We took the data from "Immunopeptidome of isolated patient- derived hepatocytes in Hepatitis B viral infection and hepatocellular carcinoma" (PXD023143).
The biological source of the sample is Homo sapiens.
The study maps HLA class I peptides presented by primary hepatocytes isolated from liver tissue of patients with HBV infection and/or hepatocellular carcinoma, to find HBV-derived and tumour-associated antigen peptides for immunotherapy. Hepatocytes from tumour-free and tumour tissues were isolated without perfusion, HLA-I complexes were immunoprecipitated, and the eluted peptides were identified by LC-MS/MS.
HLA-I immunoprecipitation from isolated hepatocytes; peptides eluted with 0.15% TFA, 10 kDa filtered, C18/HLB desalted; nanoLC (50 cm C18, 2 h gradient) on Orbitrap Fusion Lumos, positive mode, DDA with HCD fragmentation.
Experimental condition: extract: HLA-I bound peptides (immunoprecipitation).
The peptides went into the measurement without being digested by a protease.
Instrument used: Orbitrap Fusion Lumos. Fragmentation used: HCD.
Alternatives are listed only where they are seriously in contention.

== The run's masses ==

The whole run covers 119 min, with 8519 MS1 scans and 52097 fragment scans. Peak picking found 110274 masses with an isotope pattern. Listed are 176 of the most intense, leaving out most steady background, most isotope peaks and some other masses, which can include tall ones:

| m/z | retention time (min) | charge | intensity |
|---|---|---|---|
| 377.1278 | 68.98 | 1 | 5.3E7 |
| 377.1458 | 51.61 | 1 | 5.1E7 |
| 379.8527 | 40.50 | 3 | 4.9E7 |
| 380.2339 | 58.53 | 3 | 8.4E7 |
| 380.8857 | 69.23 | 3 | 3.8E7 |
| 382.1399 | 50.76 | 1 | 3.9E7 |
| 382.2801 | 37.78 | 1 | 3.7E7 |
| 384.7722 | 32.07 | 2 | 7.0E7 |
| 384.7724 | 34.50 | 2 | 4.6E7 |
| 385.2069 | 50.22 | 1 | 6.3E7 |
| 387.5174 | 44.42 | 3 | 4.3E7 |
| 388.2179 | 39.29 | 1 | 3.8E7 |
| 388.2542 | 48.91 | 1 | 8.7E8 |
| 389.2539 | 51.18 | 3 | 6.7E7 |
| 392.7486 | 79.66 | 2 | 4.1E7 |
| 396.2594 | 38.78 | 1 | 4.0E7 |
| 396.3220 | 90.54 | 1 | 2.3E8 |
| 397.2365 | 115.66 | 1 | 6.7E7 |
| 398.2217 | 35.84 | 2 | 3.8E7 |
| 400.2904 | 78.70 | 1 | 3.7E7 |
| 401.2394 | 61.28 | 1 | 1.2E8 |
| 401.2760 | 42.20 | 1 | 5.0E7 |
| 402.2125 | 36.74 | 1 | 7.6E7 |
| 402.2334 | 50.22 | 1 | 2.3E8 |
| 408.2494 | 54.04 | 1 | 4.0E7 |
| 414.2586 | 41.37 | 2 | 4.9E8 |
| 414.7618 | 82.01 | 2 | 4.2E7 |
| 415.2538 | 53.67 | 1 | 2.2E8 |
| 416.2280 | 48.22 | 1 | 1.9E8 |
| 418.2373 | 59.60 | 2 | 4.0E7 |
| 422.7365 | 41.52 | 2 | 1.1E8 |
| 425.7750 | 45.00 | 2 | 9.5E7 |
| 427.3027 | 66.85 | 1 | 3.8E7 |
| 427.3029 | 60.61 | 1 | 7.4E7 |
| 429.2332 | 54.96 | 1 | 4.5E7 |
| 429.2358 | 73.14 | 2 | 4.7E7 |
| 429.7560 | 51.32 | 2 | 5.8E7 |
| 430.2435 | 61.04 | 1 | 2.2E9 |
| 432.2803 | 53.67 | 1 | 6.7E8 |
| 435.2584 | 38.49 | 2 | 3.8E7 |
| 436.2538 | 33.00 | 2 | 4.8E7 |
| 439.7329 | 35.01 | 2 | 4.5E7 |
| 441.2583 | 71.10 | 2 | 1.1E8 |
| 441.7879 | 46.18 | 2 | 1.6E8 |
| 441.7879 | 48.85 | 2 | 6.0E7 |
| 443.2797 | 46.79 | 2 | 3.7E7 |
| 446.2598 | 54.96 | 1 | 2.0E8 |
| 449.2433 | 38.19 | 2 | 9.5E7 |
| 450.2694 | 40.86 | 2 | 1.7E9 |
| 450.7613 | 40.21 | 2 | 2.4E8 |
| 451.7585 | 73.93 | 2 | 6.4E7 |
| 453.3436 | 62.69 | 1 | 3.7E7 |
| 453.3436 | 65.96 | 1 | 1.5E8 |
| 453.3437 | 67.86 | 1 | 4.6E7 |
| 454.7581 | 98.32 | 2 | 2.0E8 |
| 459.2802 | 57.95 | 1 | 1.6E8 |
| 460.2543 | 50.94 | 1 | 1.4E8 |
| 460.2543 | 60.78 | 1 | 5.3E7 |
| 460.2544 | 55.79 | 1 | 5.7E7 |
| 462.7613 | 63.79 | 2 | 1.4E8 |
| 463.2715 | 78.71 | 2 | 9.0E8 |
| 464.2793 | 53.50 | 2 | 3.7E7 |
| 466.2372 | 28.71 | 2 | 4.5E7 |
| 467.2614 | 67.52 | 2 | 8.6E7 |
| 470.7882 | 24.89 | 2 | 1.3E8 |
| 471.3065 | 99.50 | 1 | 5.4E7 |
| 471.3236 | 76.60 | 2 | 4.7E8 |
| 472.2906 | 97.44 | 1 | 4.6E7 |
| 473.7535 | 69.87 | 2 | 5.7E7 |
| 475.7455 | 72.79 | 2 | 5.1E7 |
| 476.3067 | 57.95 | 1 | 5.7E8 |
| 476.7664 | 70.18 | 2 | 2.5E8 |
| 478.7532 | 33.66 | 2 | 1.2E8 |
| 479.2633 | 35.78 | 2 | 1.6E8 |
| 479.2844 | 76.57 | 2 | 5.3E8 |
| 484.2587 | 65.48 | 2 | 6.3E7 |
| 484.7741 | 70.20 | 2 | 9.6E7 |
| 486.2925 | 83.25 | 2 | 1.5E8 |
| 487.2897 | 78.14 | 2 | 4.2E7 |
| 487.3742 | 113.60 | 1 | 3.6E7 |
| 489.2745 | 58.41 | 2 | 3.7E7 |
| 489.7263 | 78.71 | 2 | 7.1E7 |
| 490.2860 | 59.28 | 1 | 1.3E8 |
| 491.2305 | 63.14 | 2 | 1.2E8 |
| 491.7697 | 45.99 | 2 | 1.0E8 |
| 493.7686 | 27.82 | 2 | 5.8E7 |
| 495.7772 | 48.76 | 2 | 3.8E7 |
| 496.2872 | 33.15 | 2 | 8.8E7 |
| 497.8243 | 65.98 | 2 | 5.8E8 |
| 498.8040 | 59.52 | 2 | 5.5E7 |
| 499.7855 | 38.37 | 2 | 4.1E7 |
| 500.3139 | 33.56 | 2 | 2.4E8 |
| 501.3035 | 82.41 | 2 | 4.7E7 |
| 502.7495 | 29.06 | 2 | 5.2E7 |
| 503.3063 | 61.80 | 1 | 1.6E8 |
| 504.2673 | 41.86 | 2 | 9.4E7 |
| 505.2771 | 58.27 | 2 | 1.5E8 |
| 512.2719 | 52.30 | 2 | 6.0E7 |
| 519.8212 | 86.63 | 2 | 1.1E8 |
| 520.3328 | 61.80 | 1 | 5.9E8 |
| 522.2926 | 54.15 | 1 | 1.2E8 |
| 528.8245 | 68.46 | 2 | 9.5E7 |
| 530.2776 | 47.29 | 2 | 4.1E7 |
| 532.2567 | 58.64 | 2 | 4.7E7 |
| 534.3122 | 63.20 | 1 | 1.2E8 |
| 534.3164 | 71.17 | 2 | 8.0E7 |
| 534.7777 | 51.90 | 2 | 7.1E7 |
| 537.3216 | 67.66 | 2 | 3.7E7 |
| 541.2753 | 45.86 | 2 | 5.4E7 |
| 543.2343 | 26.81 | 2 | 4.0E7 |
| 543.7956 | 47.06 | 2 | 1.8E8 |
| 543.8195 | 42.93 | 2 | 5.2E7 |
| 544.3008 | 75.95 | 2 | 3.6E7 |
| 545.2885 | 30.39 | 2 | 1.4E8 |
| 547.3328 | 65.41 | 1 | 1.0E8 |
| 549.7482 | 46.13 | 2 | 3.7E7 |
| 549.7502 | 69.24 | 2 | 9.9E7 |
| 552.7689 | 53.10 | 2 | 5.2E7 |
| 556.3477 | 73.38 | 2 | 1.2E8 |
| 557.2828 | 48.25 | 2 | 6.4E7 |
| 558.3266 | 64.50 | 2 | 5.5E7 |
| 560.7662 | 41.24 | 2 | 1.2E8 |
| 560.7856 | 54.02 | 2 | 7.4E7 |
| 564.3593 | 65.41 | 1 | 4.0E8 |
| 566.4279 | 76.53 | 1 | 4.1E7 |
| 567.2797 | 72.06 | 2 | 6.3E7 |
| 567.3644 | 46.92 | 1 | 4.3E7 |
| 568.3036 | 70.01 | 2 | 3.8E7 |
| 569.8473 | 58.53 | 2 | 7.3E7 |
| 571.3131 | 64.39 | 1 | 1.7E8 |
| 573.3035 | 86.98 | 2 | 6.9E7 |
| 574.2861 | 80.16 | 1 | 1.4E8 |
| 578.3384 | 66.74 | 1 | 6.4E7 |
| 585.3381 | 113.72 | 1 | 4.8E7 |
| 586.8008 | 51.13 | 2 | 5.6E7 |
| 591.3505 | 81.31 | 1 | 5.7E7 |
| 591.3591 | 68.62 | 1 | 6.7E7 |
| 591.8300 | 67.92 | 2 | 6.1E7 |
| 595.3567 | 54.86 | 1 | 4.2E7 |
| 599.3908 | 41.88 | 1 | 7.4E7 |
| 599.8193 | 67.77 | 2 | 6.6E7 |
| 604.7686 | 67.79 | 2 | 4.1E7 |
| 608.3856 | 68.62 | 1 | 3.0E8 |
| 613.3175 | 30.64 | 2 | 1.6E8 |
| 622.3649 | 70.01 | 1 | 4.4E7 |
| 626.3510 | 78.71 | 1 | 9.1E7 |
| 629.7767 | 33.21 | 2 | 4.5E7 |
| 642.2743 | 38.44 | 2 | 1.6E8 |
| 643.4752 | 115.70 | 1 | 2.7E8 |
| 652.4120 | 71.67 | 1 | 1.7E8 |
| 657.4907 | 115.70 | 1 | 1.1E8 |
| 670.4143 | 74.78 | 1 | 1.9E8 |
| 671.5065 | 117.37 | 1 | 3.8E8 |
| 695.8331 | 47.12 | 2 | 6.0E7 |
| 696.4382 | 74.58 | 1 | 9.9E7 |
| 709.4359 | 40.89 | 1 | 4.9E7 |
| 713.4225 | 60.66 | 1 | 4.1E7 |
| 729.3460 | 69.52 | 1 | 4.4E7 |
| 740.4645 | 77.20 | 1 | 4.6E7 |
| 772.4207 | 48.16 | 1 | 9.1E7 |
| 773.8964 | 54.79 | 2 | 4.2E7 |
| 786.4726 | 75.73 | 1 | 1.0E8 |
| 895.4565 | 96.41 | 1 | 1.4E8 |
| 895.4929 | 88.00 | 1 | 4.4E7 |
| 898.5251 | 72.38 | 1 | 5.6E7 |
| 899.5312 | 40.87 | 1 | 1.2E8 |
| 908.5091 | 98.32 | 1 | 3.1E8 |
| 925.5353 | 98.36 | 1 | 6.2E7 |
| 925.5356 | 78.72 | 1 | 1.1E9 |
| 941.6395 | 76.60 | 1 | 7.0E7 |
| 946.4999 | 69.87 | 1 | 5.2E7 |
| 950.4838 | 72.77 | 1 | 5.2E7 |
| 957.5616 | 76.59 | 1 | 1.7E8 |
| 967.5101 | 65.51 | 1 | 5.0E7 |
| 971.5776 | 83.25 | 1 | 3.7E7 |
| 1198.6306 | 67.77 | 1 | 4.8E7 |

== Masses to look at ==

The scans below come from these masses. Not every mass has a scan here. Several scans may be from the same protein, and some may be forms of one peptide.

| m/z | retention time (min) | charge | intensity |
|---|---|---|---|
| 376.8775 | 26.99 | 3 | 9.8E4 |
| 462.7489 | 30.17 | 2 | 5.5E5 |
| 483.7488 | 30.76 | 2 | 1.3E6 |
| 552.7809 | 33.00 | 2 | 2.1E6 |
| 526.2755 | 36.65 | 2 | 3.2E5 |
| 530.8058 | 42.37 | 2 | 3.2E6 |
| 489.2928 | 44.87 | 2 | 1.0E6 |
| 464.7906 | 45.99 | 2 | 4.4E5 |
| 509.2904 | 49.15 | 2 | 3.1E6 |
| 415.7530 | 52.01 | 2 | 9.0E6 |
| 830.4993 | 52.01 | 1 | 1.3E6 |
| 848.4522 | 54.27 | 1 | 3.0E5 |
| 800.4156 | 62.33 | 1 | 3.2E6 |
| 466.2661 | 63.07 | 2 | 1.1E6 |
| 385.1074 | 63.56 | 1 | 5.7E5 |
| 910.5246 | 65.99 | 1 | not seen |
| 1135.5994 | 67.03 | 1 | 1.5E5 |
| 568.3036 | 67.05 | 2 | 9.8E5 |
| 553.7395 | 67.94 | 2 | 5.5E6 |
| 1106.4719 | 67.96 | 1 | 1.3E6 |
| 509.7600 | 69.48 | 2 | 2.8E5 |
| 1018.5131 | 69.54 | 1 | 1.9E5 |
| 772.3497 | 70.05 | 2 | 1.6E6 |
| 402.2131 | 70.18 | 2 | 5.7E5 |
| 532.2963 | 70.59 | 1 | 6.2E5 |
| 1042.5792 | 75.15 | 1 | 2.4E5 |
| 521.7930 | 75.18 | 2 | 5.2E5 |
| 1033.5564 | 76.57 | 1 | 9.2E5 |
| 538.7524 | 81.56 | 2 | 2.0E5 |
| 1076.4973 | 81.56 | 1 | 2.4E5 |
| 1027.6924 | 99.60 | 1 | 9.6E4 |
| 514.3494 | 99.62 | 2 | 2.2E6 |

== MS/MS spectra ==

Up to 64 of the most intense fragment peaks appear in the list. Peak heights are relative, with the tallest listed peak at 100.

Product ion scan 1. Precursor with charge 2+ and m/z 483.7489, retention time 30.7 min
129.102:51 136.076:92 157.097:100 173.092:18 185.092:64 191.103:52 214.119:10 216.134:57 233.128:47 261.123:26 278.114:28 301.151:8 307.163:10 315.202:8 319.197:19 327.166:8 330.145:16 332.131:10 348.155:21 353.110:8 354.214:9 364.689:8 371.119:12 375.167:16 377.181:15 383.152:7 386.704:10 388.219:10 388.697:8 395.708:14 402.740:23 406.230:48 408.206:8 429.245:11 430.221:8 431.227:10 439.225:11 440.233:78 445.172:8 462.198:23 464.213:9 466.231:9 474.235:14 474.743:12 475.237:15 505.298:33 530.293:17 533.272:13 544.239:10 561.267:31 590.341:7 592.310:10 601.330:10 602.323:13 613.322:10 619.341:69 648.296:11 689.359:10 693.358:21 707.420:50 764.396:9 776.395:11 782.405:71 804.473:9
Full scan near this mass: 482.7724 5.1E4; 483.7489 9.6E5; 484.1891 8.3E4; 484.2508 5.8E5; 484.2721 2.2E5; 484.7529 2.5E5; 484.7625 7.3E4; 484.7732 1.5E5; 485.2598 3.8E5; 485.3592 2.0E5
Assigned peaks: 191.103 (y2) | 319.197 (y3) | 406.230 (y4) | 505.298 (y5) | 619.341 (y6) | 782.405 (y7) | 440.233 (y8(2+)) | 185.092 (b2) | 348.155 (b3) | 462.198 (b4) | 561.267 (b5) | 648.296 (b6) | 776.395 (b7) | 388.697 (b7(2+)) | 439.225 (b8(2+)) | 173.092 (y2-18) | 388.219 (y4-18) | 601.330 (y6-18) | 764.396 (y7-18) | 431.227 (y8-18(2+)) | 330.145 (b3-18) | 445.172 (b4-17) | 544.239 (b5-17) | 430.221 (b8-18(2+)) | 157.097 (a2) | 533.272 (a5) | 474.743 (p-18(2+)) | 475.237 (p-17(2+)) | 214.119 (internal NV) | 216.134 (internal SK) | 233.128 (internal PY-28) | 261.123 (internal PY) | 278.114 (internal YN) | 301.151 (internal NVS) | 315.202 (internal VSK) | 375.167 (internal PYN) | 377.181 (internal YNV) | 429.245 (internal NVSK) | 464.213 (internal YNVS) | 474.235 (internal PYNV) | 689.359 (internal PYNVSK) | 136.076 (imm Y)
Match: SPYNVSKTA
Match confidence: 99%
Protein: Putative dehydrogenase/reductase SDR family member 4-like 1 (DHRS4L1, P0CG22) (or a close relative)

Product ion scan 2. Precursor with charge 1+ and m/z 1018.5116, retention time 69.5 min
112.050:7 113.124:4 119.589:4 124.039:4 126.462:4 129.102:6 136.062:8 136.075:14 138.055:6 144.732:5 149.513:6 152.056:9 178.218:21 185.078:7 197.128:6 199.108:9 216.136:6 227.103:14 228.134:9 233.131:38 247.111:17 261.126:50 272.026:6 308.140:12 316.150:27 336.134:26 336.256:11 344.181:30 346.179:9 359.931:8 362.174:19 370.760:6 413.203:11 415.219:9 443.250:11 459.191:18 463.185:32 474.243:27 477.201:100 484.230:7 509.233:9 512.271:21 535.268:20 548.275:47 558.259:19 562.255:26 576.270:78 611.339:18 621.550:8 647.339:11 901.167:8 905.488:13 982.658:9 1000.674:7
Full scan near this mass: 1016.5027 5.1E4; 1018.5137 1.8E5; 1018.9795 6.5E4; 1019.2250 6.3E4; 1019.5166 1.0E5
Assigned peaks: 344.181 (y3) | 443.250 (y4) | 261.126 (b2) | 362.174 (b3) | 477.201 (b4) | 576.270 (b5) | 197.128 (b2-64) | 413.203 (b4-64) | 459.191 (b4-18) | 512.271 (b5-64) | 558.259 (b5-18) | 611.339 (b6-64) | 233.131 (a2) | 548.275 (a5) | 316.150 (internal TDV) | 415.219 (internal TDVV)
Match: M[+15.9949]ITDVVPEV
Match confidence: 99%
Protein: TOX high mobility group box family member 4 (TOX4, O94842)

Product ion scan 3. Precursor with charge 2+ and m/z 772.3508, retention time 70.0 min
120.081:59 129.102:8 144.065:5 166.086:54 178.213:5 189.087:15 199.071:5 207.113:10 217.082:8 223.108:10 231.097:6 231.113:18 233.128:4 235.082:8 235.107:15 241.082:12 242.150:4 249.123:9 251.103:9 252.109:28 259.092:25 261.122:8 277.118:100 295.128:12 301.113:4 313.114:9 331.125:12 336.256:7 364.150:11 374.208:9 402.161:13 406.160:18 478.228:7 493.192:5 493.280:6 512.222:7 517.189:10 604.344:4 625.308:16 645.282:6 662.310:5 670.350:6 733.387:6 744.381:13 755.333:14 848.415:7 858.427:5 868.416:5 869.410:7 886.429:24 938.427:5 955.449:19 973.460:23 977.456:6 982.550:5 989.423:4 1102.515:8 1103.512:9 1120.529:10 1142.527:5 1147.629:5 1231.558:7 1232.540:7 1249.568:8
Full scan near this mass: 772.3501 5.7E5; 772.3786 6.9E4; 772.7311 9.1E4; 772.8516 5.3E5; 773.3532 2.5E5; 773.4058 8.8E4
Assigned peaks: 166.086 (y1) | 295.128 (y2) | 1142.527 (y9) | 217.082 (b2) | 331.125 (b3) | 402.161 (b4) | 517.189 (b5) | 645.282 (b6) | 886.429 (b8) | 973.460 (b9) | 1120.529 (b10) | 1249.568 (b11) | 277.118 (y2-18) | 406.160 (y3-18) | 199.071 (b2-18) | 313.114 (b3-18) | 755.333 (b7-18) | 868.416 (b8-18) | 955.449 (b9-18) | 478.228 (b9-18(2+)) | 1102.515 (b10-18) | 1231.558 (b11-18) | 1232.540 (b11-17) | 189.087 (a2) | 858.427 (a8) | 207.113 (internal SF-28) | 231.097 (internal EE-28) | 235.107 (internal SF) | 241.082 (internal EE-18) | 242.150 (internal QL) | 259.092 (internal EE) | 301.113 (internal NAD) | 364.150 (internal SFE) | 493.192 (internal SFEE) | 120.081 (imm F) | 1103.512 (b10-18 iso1)
Match: DTNADKQLSFEEF
Match confidence: 99%
Protein: Protein S100-A9 (S100A9, P06702)

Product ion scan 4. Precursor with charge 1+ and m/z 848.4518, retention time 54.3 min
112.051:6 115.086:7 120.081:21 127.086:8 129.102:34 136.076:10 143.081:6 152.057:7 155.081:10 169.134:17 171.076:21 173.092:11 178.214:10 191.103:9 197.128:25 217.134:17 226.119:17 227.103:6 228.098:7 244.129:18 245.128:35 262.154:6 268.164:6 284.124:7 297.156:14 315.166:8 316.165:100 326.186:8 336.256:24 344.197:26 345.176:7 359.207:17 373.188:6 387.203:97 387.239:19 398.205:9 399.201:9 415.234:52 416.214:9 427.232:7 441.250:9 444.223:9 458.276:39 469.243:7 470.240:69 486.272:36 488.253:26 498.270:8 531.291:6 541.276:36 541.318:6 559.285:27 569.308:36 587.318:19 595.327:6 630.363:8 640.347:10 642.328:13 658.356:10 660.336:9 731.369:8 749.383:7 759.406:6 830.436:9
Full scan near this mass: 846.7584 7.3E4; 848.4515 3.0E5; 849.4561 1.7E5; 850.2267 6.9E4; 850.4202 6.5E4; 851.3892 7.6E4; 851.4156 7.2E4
Assigned peaks: 191.103 (y2) | 749.383 (y8) | 197.128 (b2) | 344.197 (b3) | 415.234 (b4) | 486.272 (b5) | 587.318 (b6) | 658.356 (b7) | 759.406 (b8) | 173.092 (y2-18) | 244.129 (y3-18) | 345.176 (y4-18) | 416.214 (y5-18) | 731.369 (y8-18) | 569.308 (b6-18) | 640.347 (b7-18) | 169.134 (a2) | 387.239 (a4) | 458.276 (a5) | 630.363 (a7) | 830.436 (p-18) | 315.166 (internal AATA) | 316.165 (internal PFA) | 387.203 (internal PFAA) | 488.253 (internal PFAAT) | 559.285 (internal PFAATA) | 120.081 (imm F)
Match: VPFAATATA
Match confidence: 99%
Protein: Muscleblind-like protein 1 (MBNL1, Q9NR56)

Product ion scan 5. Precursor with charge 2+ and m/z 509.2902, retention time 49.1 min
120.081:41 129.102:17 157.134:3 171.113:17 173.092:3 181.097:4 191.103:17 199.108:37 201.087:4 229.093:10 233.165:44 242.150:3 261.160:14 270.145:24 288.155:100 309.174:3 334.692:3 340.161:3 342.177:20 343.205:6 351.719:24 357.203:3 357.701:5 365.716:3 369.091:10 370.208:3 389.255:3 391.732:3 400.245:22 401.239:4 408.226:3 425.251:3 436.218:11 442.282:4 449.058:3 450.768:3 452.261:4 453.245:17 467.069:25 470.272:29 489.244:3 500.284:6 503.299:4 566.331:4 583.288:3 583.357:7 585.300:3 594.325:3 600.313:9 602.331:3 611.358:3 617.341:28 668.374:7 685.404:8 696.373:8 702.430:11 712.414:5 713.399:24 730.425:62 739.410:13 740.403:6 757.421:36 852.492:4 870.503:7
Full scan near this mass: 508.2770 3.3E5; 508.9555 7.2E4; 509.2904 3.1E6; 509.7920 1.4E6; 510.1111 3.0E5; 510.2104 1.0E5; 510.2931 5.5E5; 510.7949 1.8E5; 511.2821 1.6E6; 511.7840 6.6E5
Assigned peaks: 191.103 (y2) | 288.155 (y3) | 401.239 (y4) | 757.421 (y7) | 870.503 (y8) | 261.160 (b2) | 389.255 (b3) | 503.299 (b4) | 617.341 (b5) | 309.174 (b5(2+)) | 730.425 (b6) | 365.716 (b6(2+)) | 173.092 (y2-18) | 270.145 (y3-18) | 739.410 (y7-18) | 370.208 (y7-18(2+)) | 852.492 (y8-18) | 600.313 (b5-17) | 712.414 (b6-18) | 713.399 (b6-17) | 357.203 (b6-17(2+)) | 233.165 (a2) | 702.430 (a6) | 500.284 (p-18(2+)) | 171.113 (internal PT-28) | 181.097 (internal PT-18) | 199.108 (internal PT) | 229.093 (internal NN) | 342.177 (internal NNL) | 470.272 (internal LKNN) | 120.081 (imm F)
Match: FLKNNLPTA
Match confidence: 99%
Protein: Flavin-containing monooxygenase 3 (FMO3, P31513)

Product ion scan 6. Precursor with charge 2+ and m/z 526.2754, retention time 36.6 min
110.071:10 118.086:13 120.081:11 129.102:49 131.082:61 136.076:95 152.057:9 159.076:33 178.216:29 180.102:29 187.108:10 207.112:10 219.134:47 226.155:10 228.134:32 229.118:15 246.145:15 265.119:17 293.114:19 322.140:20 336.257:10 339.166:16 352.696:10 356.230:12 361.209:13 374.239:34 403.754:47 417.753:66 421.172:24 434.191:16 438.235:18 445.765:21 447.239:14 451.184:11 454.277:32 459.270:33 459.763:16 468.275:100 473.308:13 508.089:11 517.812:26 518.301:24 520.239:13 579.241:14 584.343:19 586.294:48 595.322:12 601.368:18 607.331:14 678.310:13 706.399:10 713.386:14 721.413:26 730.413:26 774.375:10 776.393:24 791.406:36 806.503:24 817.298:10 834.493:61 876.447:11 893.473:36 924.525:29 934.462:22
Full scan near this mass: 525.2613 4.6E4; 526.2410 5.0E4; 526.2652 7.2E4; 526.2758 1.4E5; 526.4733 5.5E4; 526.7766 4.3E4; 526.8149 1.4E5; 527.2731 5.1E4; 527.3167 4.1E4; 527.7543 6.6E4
Assigned peaks: 118.086 (y1) | 246.145 (y2) | 374.239 (y3) | 473.308 (y4) | 601.368 (y5) | 730.413 (y6) | 893.473 (y7) | 447.239 (y7(2+)) | 159.076 (b2) | 322.140 (b3) | 451.184 (b4) | 579.241 (b5) | 678.310 (b6) | 934.462 (b8) | 228.134 (y2-18) | 229.118 (y2-17) | 356.230 (y3-18) | 584.343 (y5-17) | 713.386 (y6-17) | 876.447 (y7-17) | 438.235 (y7-18(2+)) | 131.082 (a2) | 421.172 (internal YEQ) | 520.239 (internal YEQV) | 136.076 (imm Y)
Match: SAYEQVKQV
Match confidence: 99%
Protein: Serologically defined colon cancer antigen 8 (SDCCAG8, Q86SQ7)

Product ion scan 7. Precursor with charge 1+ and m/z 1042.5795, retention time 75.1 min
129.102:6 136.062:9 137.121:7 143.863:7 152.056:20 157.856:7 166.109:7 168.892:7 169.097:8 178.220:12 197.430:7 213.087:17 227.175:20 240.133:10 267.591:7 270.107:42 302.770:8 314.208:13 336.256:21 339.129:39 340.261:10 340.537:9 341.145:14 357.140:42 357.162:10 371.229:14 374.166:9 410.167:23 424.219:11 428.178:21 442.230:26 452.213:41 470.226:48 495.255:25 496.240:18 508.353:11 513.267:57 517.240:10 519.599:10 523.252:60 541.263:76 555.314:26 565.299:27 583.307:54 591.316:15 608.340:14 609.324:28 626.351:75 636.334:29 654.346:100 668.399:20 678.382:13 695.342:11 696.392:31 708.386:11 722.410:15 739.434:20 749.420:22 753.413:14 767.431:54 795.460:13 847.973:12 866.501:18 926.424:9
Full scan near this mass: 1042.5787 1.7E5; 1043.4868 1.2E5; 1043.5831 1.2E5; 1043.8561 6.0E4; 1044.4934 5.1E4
Assigned peaks: 169.097 (b2) | 341.145 (b4) | 428.178 (b5) | 541.263 (b6) | 654.346 (b7) | 767.431 (b8) | 866.501 (b9) | 371.229 (y4-18) | 410.167 (b5-18) | 523.252 (b6-18) | 636.334 (b7-18) | 749.420 (b8-18) | 513.267 (a6) | 626.351 (a7) | 739.434 (a8) | 270.107 (internal PDG) | 314.208 (internal SLI) | 340.261 (internal LIL) | 357.140 (internal PDGS) | 470.226 (internal PDGSL) | 583.307 (internal PDGSLI)
Match: APDGSLILVSA
Match confidence: 95%
Protein: WD repeat and SOCS box-containing protein 1 (WSB1, Q9Y6I7)

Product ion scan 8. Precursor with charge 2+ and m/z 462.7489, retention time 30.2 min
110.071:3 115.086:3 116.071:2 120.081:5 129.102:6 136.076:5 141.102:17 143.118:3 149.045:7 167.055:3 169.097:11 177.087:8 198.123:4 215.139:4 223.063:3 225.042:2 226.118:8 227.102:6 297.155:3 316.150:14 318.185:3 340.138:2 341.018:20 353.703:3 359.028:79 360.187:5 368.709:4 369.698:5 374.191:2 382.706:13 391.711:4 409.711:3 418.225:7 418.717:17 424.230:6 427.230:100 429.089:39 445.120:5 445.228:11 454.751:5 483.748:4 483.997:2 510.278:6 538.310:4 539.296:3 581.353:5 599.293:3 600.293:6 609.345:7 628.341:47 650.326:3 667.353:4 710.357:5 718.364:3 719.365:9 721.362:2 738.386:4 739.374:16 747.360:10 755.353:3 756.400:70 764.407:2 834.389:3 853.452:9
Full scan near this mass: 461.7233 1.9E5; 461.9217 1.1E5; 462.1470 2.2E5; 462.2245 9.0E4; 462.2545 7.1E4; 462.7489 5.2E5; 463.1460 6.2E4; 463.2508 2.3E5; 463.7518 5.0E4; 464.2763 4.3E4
Assigned peaks: 316.150 (y3) | 628.341 (y6) | 756.400 (y7) | 853.452 (y8) | 427.230 (y8(2+)) | 169.097 (b2) | 297.155 (b3) | 510.278 (b5) | 609.345 (b6) | 353.703 (b7(2+)) | 418.225 (b8(2+)) | 738.386 (y7-18) | 739.374 (y7-17) | 369.698 (y7-18(2+)) | 418.717 (y8-17(2+)) | 409.711 (b8-17(2+)) | 141.102 (a2) | 581.353 (a6) | 198.123 (internal PQ-28) | 226.118 (internal PQ) | 227.102 (internal PE) | 538.310 (internal PQGRV)
Match: APQGRVPEA
Match confidence: 99%
Protein: Gelsolin (GSN, P06396)

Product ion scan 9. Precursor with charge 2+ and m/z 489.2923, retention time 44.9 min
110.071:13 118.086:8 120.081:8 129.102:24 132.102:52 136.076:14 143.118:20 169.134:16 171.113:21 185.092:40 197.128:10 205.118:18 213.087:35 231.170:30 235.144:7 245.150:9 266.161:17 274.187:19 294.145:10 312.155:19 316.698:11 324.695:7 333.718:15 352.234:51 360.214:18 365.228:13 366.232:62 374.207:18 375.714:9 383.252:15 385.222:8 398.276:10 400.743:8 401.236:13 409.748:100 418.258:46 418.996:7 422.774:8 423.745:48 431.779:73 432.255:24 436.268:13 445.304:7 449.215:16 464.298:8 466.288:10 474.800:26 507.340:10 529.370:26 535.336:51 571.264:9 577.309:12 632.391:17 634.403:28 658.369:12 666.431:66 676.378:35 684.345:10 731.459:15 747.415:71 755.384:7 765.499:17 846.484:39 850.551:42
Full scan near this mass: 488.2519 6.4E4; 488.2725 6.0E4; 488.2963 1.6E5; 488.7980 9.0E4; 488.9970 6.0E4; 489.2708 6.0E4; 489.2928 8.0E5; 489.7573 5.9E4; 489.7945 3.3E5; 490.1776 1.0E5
Assigned peaks: 132.102 (y1) | 231.170 (y2) | 529.370 (y5) | 666.431 (y6) | 333.718 (y6(2+)) | 765.499 (y7) | 383.252 (y7(2+)) | 431.779 (y8(2+)) | 213.087 (b2) | 312.155 (b3) | 449.215 (b4) | 577.309 (b5) | 676.378 (b6) | 747.415 (b7) | 374.207 (b7(2+)) | 846.484 (b8) | 423.745 (b8(2+)) | 294.145 (b3-18) | 658.369 (b6-18) | 185.092 (a2) | 143.118 (internal VA-28) | 169.134 (internal PV-28) | 171.113 (internal VA) | 197.128 (internal PV) | 266.161 (internal HK) | 365.228 (internal VHK) | 398.276 (internal KVAV) | 436.268 (internal HKVA) | 464.298 (internal VHKV) | 632.391 (internal PVHKVA) | 110.071 (imm H)
Match: DPVHKVAVI
Match confidence: 99%
Protein: Zinc finger FYVE domain-containing protein 1 (ZFYVE1, Q9HBF4)

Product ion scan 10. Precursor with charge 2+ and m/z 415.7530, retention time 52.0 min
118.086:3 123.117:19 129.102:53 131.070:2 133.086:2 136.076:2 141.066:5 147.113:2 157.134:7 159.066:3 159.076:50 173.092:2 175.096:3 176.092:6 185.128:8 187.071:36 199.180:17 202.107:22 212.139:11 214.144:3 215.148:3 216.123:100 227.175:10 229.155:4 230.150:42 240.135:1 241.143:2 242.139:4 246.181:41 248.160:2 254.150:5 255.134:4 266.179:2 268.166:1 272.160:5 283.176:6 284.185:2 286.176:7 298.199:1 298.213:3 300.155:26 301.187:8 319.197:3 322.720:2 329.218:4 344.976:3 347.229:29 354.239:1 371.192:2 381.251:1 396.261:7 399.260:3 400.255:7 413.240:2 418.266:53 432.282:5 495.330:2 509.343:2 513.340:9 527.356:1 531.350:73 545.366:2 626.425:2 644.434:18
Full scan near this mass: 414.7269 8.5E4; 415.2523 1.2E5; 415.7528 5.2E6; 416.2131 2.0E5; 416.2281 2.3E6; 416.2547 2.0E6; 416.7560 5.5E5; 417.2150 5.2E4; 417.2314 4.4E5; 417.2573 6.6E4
Assigned peaks: 118.086 (y1) | 246.181 (y2) | 347.229 (y3) | 418.266 (y4) | 531.350 (y5) | 266.179 (y5(2+)) | 644.434 (y6) | 322.720 (y6(2+)) | 187.071 (b2) | 300.155 (b3) | 413.240 (b4) | 229.155 (y2-17) | 329.218 (y3-18) | 400.255 (y4-18) | 513.340 (y5-18) | 626.425 (y6-18) | 159.076 (a2) | 272.160 (a3) | 157.134 (internal AI-28) | 173.092 (internal AT) | 185.128 (internal AI) | 199.180 (internal IL-28) | 212.139 (internal TK-18) | 227.175 (internal IL) | 230.150 (internal TK) | 268.166 (internal LAT-18) | 283.176 (internal ATK-18) | 286.176 (internal LAT) | 298.213 (internal AIL) | 301.187 (internal ATK) | 399.260 (internal ILAT)
Match: DAILATKV
Match confidence: 98%
Protein: Probable bifunctional dTTP/UTP pyrophosphatase/methyltransferase protein (ASMTL, O95671)

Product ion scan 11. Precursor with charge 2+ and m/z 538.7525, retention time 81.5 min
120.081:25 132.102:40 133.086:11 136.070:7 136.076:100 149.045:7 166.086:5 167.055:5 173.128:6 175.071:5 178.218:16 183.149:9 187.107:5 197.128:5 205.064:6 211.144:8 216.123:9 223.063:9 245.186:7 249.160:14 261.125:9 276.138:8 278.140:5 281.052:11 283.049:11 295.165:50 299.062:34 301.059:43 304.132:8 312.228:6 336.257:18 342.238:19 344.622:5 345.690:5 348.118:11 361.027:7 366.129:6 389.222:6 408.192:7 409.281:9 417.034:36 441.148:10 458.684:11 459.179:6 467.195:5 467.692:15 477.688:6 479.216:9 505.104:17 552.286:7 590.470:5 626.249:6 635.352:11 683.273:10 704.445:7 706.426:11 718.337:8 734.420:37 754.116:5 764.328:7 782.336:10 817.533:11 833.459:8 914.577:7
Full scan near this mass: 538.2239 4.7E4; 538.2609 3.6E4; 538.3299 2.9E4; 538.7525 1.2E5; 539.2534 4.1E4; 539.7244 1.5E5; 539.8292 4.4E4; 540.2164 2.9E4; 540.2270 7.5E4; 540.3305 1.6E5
Assigned peaks: 132.102 (y1) | 295.165 (y2) | 366.129 (b3) | 479.216 (b4) | 626.249 (b5) | 683.273 (b6) | 782.336 (b7) | 348.118 (b3-18) | 718.337 (b7-64) | 764.328 (b7-18) | 175.071 (a2) | 304.132 (internal M[+15.9949]GV) | 467.195 (internal M[+15.9949]GVY) | 136.076 (imm Y)
Match: DSYLM[+15.9949]GVYI
Match confidence: 99%
Protein: E3 ubiquitin-protein ligase listerin (LTN1, O94822)

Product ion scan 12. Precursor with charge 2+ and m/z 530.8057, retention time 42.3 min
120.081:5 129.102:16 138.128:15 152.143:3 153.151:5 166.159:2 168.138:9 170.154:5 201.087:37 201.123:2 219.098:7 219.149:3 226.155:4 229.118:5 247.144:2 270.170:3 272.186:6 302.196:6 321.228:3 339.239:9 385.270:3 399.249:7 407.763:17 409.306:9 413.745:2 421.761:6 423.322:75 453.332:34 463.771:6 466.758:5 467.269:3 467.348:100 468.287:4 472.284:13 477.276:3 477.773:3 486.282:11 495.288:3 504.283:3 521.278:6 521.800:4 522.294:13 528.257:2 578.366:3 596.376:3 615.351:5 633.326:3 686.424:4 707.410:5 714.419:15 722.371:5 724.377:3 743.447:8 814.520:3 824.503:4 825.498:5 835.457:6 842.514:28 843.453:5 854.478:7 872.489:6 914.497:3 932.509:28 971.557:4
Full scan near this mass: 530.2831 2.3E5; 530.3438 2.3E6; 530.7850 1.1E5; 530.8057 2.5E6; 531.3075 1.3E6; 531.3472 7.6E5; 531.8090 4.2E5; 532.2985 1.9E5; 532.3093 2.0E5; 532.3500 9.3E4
Assigned peaks: 219.098 (y2) | 722.371 (y6) | 835.457 (y7) | 932.509 (y8) | 466.758 (y8(2+)) | 226.155 (b2) | 339.239 (b3) | 596.376 (b5) | 743.447 (b6) | 842.514 (b7) | 421.761 (b7(2+)) | 971.557 (b8) | 486.282 (b8(2+)) | 201.087 (y2-18) | 914.497 (y8-18) | 321.228 (b3-18) | 578.366 (b5-18) | 824.503 (b7-18) | 477.276 (b8-18(2+)) | 477.773 (b8-17(2+)) | 814.520 (a7) | 521.800 (p-18(2+)) | 522.294 (p-17(2+)) | 504.283 (internal KEFV) | 615.351 (internal PLKEF) | 714.419 (internal PLKEFV) | 120.081 (imm F)
Match: KPLKEFVEA
Match confidence: 99%
Protein: Serine/threonine-protein kinase 24 (STK24, Q9Y6E0)

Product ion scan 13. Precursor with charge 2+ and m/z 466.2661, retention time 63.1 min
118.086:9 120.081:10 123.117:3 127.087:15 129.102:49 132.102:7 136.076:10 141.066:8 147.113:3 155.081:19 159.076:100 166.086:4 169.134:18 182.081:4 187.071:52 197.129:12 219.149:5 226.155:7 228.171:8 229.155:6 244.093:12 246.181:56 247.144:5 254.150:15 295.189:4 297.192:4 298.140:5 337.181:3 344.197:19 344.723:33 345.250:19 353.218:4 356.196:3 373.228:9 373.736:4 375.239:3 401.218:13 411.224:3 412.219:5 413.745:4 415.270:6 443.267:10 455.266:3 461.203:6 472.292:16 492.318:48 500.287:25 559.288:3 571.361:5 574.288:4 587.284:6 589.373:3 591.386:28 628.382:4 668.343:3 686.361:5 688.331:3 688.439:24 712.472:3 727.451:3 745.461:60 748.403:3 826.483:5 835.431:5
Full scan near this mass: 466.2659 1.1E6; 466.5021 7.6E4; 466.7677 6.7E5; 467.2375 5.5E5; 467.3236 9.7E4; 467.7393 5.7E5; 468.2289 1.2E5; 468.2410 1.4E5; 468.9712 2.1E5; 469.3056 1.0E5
Assigned peaks: 118.086 (y1) | 246.181 (y2) | 345.250 (y3) | 492.318 (y4) | 591.386 (y5) | 688.439 (y6) | 344.723 (y6(2+)) | 745.461 (y7) | 187.071 (b2) | 244.093 (b3) | 587.284 (b6) | 228.171 (y2-18) | 229.155 (y2-17) | 668.343 (b7-18) | 159.076 (a2) | 559.288 (a6) | 127.087 (internal GP-28) | 155.081 (internal GP) | 169.134 (internal PV-28) | 197.129 (internal PV) | 219.149 (internal VF-28) | 247.144 (internal VF) | 254.150 (internal GPV) | 344.197 (internal PVF) | 375.239 (internal FVK) | 401.218 (internal GPVF) | 443.267 (internal PVFV) | 571.361 (internal PVFVK) | 120.081 (imm F)
Match: DAGPVFVKV
Match confidence: 99%
Protein: Fructosamine-3-kinase (FN3K, Q9H479)

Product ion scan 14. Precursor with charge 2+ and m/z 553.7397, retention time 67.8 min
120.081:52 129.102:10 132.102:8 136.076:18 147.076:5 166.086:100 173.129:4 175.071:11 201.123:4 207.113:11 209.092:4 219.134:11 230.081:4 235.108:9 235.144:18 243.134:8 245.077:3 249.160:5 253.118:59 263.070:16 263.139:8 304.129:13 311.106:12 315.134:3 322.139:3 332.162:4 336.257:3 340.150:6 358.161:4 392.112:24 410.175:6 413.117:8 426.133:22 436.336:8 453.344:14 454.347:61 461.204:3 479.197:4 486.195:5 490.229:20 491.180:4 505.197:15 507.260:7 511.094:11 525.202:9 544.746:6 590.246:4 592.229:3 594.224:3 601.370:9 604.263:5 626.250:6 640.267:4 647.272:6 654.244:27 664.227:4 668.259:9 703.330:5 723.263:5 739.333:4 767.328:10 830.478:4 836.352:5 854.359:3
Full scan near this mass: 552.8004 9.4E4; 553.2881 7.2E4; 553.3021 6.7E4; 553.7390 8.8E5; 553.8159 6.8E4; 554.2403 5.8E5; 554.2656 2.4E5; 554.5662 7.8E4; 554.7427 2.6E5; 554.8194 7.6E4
Assigned peaks: 166.086 (y1) | 253.118 (y2) | 340.150 (y3) | 263.139 (b2) | 410.175 (b3) | 525.202 (b4) | 654.244 (b5) | 767.328 (b6) | 854.359 (b7) | 235.108 (y2-18) | 322.139 (y3-18) | 461.204 (b4-64) | 590.246 (b5-64) | 703.330 (b6-64) | 836.352 (b7-18) | 235.144 (a2) | 626.250 (a5) | 739.333 (a6) | 147.076 (internal SS-28) | 173.129 (internal LS-28) | 175.071 (internal SS) | 201.123 (internal LS) | 243.134 (internal EL) | 245.077 (internal DE) | 263.070 (internal M[+15.9949]D) | 311.106 (internal YM[+15.9949]) | 358.161 (internal DEL) | 392.112 (internal M[+15.9949]DE) | 426.133 (internal YM[+15.9949]D) | 505.197 (internal M[+15.9949]DEL) | 120.081 (imm F) | 136.076 (imm Y)
Match: VYM[+15.9949]DELSSF
Match confidence: 99%
Protein: Flavin-containing monooxygenase 3 (FMO3, P31513)

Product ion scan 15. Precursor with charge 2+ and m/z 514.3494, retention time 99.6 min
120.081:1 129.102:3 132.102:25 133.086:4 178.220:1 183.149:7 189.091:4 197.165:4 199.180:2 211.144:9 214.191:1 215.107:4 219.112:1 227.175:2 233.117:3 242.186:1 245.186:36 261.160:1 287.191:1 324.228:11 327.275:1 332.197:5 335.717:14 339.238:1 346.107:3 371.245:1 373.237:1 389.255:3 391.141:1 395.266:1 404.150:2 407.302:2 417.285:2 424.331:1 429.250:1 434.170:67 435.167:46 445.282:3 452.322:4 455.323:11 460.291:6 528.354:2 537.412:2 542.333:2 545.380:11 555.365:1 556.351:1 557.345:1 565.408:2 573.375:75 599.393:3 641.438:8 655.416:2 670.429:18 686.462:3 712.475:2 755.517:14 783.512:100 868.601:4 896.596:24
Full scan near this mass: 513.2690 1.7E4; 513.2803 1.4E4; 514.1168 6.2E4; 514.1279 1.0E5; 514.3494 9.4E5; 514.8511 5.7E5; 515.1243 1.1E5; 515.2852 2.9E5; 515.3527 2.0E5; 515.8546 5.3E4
Assigned peaks: 132.102 (y1) | 245.186 (y2) | 455.323 (y4) | 242.186 (b2) | 389.255 (b3) | 460.291 (b4) | 573.375 (b5) | 287.191 (b5(2+)) | 670.429 (b6) | 335.717 (b6(2+)) | 783.512 (b7) | 896.596 (b8) | 227.175 (y2-18) | 371.245 (b3-18) | 555.365 (b5-18) | 556.351 (b5-17) | 214.191 (a2) | 545.380 (a5) | 755.517 (a7) | 868.601 (a8) | 183.149 (internal IP-28) | 211.144 (internal IP) | 219.112 (internal FA) | 261.160 (internal LF) | 324.228 (internal IPI) | 332.197 (internal LFA) | 395.266 (internal AIPI) | 429.250 (internal FAIP) | 445.282 (internal LFAI) | 120.081 (imm F)
Match: KLFAIPILL
Match confidence: 99%
Protein: Flavin-containing monooxygenase 3 (FMO3, P31513)

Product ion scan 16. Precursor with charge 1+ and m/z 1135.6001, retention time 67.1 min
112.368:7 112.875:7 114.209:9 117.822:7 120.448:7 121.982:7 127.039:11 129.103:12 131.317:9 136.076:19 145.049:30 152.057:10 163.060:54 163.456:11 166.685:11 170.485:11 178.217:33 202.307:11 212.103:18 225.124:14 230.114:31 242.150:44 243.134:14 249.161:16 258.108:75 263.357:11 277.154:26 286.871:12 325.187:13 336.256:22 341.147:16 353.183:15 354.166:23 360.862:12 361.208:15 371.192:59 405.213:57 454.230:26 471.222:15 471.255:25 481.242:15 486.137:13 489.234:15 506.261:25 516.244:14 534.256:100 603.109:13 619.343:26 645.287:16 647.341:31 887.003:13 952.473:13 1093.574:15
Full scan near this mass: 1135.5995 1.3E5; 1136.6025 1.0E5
Assigned peaks: 361.208 (y3) | 277.154 (b2) | 405.213 (b3) | 534.256 (b4) | 647.341 (b5) | 242.150 (y2-18) | 471.255 (y4-18) | 516.244 (b4-18) | 249.161 (a2) | 506.261 (a4) | 619.343 (a5) | 353.183 (internal LQE-18) | 371.192 (internal LQE) | 136.076 (imm Y)
Match: YLQEIQTQL
Match confidence: 99%
Protein: Sentrin-specific protease 7 (SENP7, Q9BQF6)

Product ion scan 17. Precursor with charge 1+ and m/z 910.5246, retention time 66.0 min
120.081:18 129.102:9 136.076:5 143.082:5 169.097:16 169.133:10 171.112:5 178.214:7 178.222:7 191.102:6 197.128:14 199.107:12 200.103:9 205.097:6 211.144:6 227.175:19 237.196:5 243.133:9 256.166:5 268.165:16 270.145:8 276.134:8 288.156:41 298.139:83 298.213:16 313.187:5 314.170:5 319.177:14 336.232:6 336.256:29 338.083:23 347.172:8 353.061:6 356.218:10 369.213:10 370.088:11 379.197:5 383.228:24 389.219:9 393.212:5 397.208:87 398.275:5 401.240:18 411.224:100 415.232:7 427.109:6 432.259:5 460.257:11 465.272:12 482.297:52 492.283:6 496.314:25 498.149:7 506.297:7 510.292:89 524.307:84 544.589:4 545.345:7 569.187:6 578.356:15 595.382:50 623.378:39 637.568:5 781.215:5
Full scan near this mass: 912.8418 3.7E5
Assigned peaks: 191.102 (y2) | 288.156 (y3) | 401.240 (y4) | 197.128 (b2) | 268.165 (b3) | 397.208 (b4) | 510.292 (b5) | 623.378 (b6) | 270.145 (y3-18) | 383.228 (y4-18) | 496.314 (y5-18) | 379.197 (b4-18) | 492.283 (b5-18) | 169.133 (a2) | 369.213 (a4) | 482.297 (a5) | 595.382 (a6) | 298.139 (internal PAE) | 314.170 (internal AEI) | 356.218 (internal EIL) | 411.224 (internal PAEI) | 524.307 (internal PAEIL)
Match: VPAEILPTA
Match confidence: 99%
Protein: Muscleblind-like protein 1 (MBNL1, Q9NR56)

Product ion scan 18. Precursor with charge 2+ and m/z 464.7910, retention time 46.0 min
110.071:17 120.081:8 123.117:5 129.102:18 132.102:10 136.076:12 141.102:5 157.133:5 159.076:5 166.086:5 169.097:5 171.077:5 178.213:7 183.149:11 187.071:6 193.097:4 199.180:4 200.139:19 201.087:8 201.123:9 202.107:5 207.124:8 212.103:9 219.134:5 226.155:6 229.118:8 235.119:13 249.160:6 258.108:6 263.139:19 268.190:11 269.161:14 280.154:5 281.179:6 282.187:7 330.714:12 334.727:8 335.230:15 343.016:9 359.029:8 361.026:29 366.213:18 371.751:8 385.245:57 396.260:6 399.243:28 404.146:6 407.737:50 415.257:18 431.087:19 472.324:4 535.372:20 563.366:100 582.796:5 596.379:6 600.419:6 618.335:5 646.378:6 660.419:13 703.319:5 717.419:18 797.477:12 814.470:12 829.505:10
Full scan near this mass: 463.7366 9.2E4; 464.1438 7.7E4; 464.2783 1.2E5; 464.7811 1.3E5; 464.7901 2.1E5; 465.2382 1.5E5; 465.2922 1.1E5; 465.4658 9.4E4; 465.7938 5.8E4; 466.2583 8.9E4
Assigned peaks: 132.102 (y1) | 269.161 (y2) | 366.213 (y3) | 829.505 (y7) | 415.257 (y7(2+)) | 563.366 (b5) | 282.187 (b5(2+)) | 660.419 (b6) | 330.714 (b6(2+)) | 797.477 (b7) | 399.243 (b7(2+)) | 535.372 (a5) | 110.071 (imm H)
Match: VPRPIPHI
Match confidence: 95%
Protein: OCIA domain-containing protein 1 (OCIAD1, Q9NX40)

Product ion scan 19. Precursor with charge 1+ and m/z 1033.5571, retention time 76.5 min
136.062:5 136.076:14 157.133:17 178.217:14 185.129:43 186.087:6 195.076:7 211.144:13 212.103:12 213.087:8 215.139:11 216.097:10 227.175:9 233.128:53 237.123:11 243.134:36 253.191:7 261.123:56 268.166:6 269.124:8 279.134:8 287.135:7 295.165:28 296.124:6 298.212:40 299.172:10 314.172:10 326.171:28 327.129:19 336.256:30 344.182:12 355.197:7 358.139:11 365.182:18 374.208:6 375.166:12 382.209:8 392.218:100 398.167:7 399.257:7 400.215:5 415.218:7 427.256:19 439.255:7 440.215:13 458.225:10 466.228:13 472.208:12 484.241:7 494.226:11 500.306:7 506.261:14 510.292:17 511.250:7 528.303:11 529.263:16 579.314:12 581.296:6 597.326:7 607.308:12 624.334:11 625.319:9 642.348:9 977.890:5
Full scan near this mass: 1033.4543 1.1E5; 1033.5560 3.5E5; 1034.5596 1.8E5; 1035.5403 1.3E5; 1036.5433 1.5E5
Assigned peaks: 295.165 (y2) | 392.218 (y3) | 506.261 (y4) | 607.308 (y5) | 185.129 (b2) | 298.212 (b3) | 427.256 (b4) | 528.303 (b5) | 642.348 (b6) | 374.208 (y3-18) | 510.292 (b5-18) | 624.334 (b6-18) | 625.319 (b6-17) | 157.133 (a2) | 500.306 (a5) | 326.171 (internal LET-18) | 344.182 (internal LET) | 375.166 (internal NPY) | 458.225 (internal LETN) | 136.076 (imm Y)
Match: ALLETNPYL
Match confidence: 99%
Protein: Putative lipid scramblase CLPTM1 (CLPTM1, O96005)

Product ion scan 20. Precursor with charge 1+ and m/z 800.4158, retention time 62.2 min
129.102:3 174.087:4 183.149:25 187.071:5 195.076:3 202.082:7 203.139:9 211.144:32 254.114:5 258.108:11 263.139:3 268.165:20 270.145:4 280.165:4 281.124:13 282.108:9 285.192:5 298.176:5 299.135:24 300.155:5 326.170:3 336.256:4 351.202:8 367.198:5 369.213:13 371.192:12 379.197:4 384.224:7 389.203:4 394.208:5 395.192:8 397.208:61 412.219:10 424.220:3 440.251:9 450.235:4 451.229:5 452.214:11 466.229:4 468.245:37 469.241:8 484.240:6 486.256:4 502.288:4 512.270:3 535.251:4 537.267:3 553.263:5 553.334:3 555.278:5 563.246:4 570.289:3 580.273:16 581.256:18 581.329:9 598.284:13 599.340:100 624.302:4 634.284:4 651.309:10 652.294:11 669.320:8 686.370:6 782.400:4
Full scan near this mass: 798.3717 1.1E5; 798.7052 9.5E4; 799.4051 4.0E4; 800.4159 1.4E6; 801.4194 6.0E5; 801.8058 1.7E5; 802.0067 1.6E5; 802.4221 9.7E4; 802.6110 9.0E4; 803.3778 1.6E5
Assigned peaks: 203.139 (y2) | 389.203 (y4) | 502.288 (y5) | 599.340 (y6) | 686.370 (y7) | 202.082 (b2) | 299.135 (b3) | 412.219 (b4) | 469.241 (b5) | 598.284 (b6) | 669.320 (b7) | 371.192 (y4-18) | 581.329 (y6-18) | 394.208 (b4-18) | 395.192 (b4-17) | 451.229 (b5-18) | 452.214 (b5-17) | 580.273 (b6-18) | 581.256 (b6-17) | 651.309 (b7-18) | 652.294 (b7-17) | 174.087 (a2) | 384.224 (a4) | 570.289 (a6) | 782.400 (p-18) | 183.149 (internal PL-28) | 187.071 (internal GE) | 211.144 (internal PL) | 258.108 (internal GEA) | 268.165 (internal PLG) | 280.165 (internal SPL-18) | 298.176 (internal SPL) | 300.155 (internal LGE) | 397.208 (internal PLGE) | 468.245 (internal PLGEA)
Match: NSPLGEAL
Match confidence: 99%
Protein: OCIA domain-containing protein 1 (OCIAD1, Q9NX40)

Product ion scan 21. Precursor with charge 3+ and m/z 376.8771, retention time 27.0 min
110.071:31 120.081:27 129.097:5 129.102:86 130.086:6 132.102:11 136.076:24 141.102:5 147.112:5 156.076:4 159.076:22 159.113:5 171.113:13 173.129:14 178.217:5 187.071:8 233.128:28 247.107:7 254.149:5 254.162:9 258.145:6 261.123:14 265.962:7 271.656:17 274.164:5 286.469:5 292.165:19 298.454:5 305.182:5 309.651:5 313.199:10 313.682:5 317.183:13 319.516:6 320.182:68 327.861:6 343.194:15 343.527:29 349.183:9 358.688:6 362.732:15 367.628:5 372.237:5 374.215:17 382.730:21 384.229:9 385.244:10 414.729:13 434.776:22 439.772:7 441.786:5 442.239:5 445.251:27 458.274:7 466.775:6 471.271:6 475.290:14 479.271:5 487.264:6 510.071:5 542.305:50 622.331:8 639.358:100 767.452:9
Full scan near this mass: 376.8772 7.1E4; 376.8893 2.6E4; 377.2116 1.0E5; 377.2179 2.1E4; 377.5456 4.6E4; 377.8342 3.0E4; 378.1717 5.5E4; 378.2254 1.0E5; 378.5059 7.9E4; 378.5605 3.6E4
Assigned peaks: 374.215 (y4) | 445.251 (y5) | 542.305 (y6) | 271.656 (y6(2+)) | 639.358 (y7) | 320.182 (y7(2+)) | 767.452 (y8) | 384.229 (y8(2+)) | 343.194 (y10(3+)) | 622.331 (y7-17) | 171.113 (a2) | 479.271 (internal PPAGR) | 136.076 (imm Y)
Match: TPYKPPAGRAA
Match confidence: 95%
Protein: Myogenesis-regulating glycosidase (MYORG, Q6NSJ0)

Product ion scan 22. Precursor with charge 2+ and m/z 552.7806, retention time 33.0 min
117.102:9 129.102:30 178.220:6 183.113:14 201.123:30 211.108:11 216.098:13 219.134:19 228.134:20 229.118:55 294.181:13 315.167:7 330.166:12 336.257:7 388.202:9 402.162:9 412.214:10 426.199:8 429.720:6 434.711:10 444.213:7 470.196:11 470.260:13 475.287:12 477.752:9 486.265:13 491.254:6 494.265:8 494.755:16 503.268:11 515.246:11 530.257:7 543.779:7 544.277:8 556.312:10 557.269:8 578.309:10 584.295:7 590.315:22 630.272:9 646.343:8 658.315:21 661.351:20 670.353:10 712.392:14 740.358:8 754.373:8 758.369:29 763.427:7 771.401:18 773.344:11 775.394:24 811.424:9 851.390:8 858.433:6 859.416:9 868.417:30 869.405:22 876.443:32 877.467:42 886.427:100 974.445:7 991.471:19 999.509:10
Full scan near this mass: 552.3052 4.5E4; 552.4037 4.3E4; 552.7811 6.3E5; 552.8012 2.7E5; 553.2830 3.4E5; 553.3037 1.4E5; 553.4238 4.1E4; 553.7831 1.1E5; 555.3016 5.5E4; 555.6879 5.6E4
Assigned peaks: 219.134 (y2) | 475.287 (y4) | 590.315 (y5) | 661.351 (y6) | 775.394 (y7) | 388.202 (y7(2+)) | 876.443 (y8) | 991.471 (y9) | 229.118 (b2) | 330.166 (b3) | 444.213 (b4) | 515.246 (b5) | 630.272 (b6) | 758.369 (b7) | 886.427 (b8) | 999.509 (b9) | 858.433 (y8-18) | 859.416 (y8-17) | 429.720 (y8-18(2+)) | 974.445 (y9-17) | 211.108 (b2-18) | 426.199 (b4-18) | 740.358 (b7-18) | 868.417 (b8-18) | 869.405 (b8-17) | 434.711 (b8-18(2+)) | 491.254 (b9-18(2+)) | 201.123 (a2) | 543.779 (p-18(2+)) | 216.098 (internal TN) | 315.167 (internal ADK) | 402.162 (internal DTNA) | 544.277 (p-18(2+) iso1)
Match: LDTNADKQLS
Match confidence: 99%
Protein: Protein S100-A9 (S100A9, P06702)

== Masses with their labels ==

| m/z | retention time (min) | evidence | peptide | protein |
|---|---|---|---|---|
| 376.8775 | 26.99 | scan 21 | TPYKPPAGRAA | MYORG |
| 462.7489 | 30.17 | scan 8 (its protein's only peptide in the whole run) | APQGRVPEA | GSN (rests on one peptide) |
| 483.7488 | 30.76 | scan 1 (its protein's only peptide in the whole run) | SPYNVSKTA | DHRS4L1 (or a close relative) (rests on one peptide) |
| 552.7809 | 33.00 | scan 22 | LDTNADKQLS | S100A9 |
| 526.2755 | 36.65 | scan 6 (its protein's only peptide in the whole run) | SAYEQVKQV | SDCCAG8 (rests on one peptide) |
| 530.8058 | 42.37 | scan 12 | KPLKEFVEA | STK24 |
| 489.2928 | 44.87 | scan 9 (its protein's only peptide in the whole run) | DPVHKVAVI | ZFYVE1 (rests on one peptide) |
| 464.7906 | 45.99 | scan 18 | VPRPIPHI | OCIAD1 |
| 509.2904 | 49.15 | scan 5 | FLKNNLPTA | FMO3 |
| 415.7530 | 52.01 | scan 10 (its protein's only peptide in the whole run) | DAILATKV | ASMTL (rests on one peptide) |
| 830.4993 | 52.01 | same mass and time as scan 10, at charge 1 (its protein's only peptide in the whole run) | DAILATKV | ASMTL (rests on one peptide) |
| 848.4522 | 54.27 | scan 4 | VPFAATATA | MBNL1 |
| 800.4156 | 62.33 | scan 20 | NSPLGEAL | OCIAD1 |
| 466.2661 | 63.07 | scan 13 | DAGPVFVKV | FN3K |
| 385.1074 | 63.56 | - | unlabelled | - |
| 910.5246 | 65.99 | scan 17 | VPAEILPTA | MBNL1 |
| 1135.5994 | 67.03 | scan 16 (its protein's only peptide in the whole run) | YLQEIQTQL | SENP7 (rests on one peptide) |
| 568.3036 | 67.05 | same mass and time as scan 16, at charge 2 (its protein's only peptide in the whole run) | YLQEIQTQL | SENP7 (rests on one peptide) |
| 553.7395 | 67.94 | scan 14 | VYM[+15.9949]DELSSF | FMO3 |
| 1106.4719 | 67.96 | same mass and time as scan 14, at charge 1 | VYM[+15.9949]DELSSF | FMO3 |
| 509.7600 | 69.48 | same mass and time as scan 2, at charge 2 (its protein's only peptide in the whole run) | M[+15.9949]ITDVVPEV | TOX4 (rests on one peptide) |
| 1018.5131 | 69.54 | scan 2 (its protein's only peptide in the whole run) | M[+15.9949]ITDVVPEV | TOX4 (rests on one peptide) |
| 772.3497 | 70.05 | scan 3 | DTNADKQLSFEEF | S100A9 |
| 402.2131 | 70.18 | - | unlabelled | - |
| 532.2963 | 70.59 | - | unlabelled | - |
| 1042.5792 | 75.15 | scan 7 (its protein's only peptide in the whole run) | APDGSLILVSA | WSB1 (rests on one peptide) |
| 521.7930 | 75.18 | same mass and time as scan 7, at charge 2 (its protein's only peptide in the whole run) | APDGSLILVSA | WSB1 (rests on one peptide) |
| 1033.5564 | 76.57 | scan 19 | ALLETNPYL | CLPTM1 |
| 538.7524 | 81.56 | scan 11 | DSYLM[+15.9949]GVYI | LTN1 |
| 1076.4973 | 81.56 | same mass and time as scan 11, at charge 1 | DSYLM[+15.9949]GVYI | LTN1 |
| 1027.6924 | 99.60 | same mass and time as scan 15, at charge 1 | KLFAIPILL | FMO3 |
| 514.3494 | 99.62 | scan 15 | KLFAIPILL | FMO3 |

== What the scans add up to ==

- Scans 3 and 22: 2 peptides of Protein S100-A9 (S100A9, P06702). These scans cover residues 66-79 of its 114 residues.
- Scans 4 and 17: 2 peptides of Muscleblind-like protein 1 (MBNL1, Q9NR56). These scans cover residues 145-153 and 360-368 of its 388 residues.
- Scans 5, 14 and 15: 3 peptides of Flavin-containing monooxygenase 3 (FMO3, P31513). These scans cover residues 242-250, 432-440 and 516-524 of its 532 residues.
- Scans 18 and 20: 2 peptides of OCIA domain-containing protein 1 (OCIAD1, Q9NX40). These scans cover residues 14-21 and 107-114 of its 245 residues.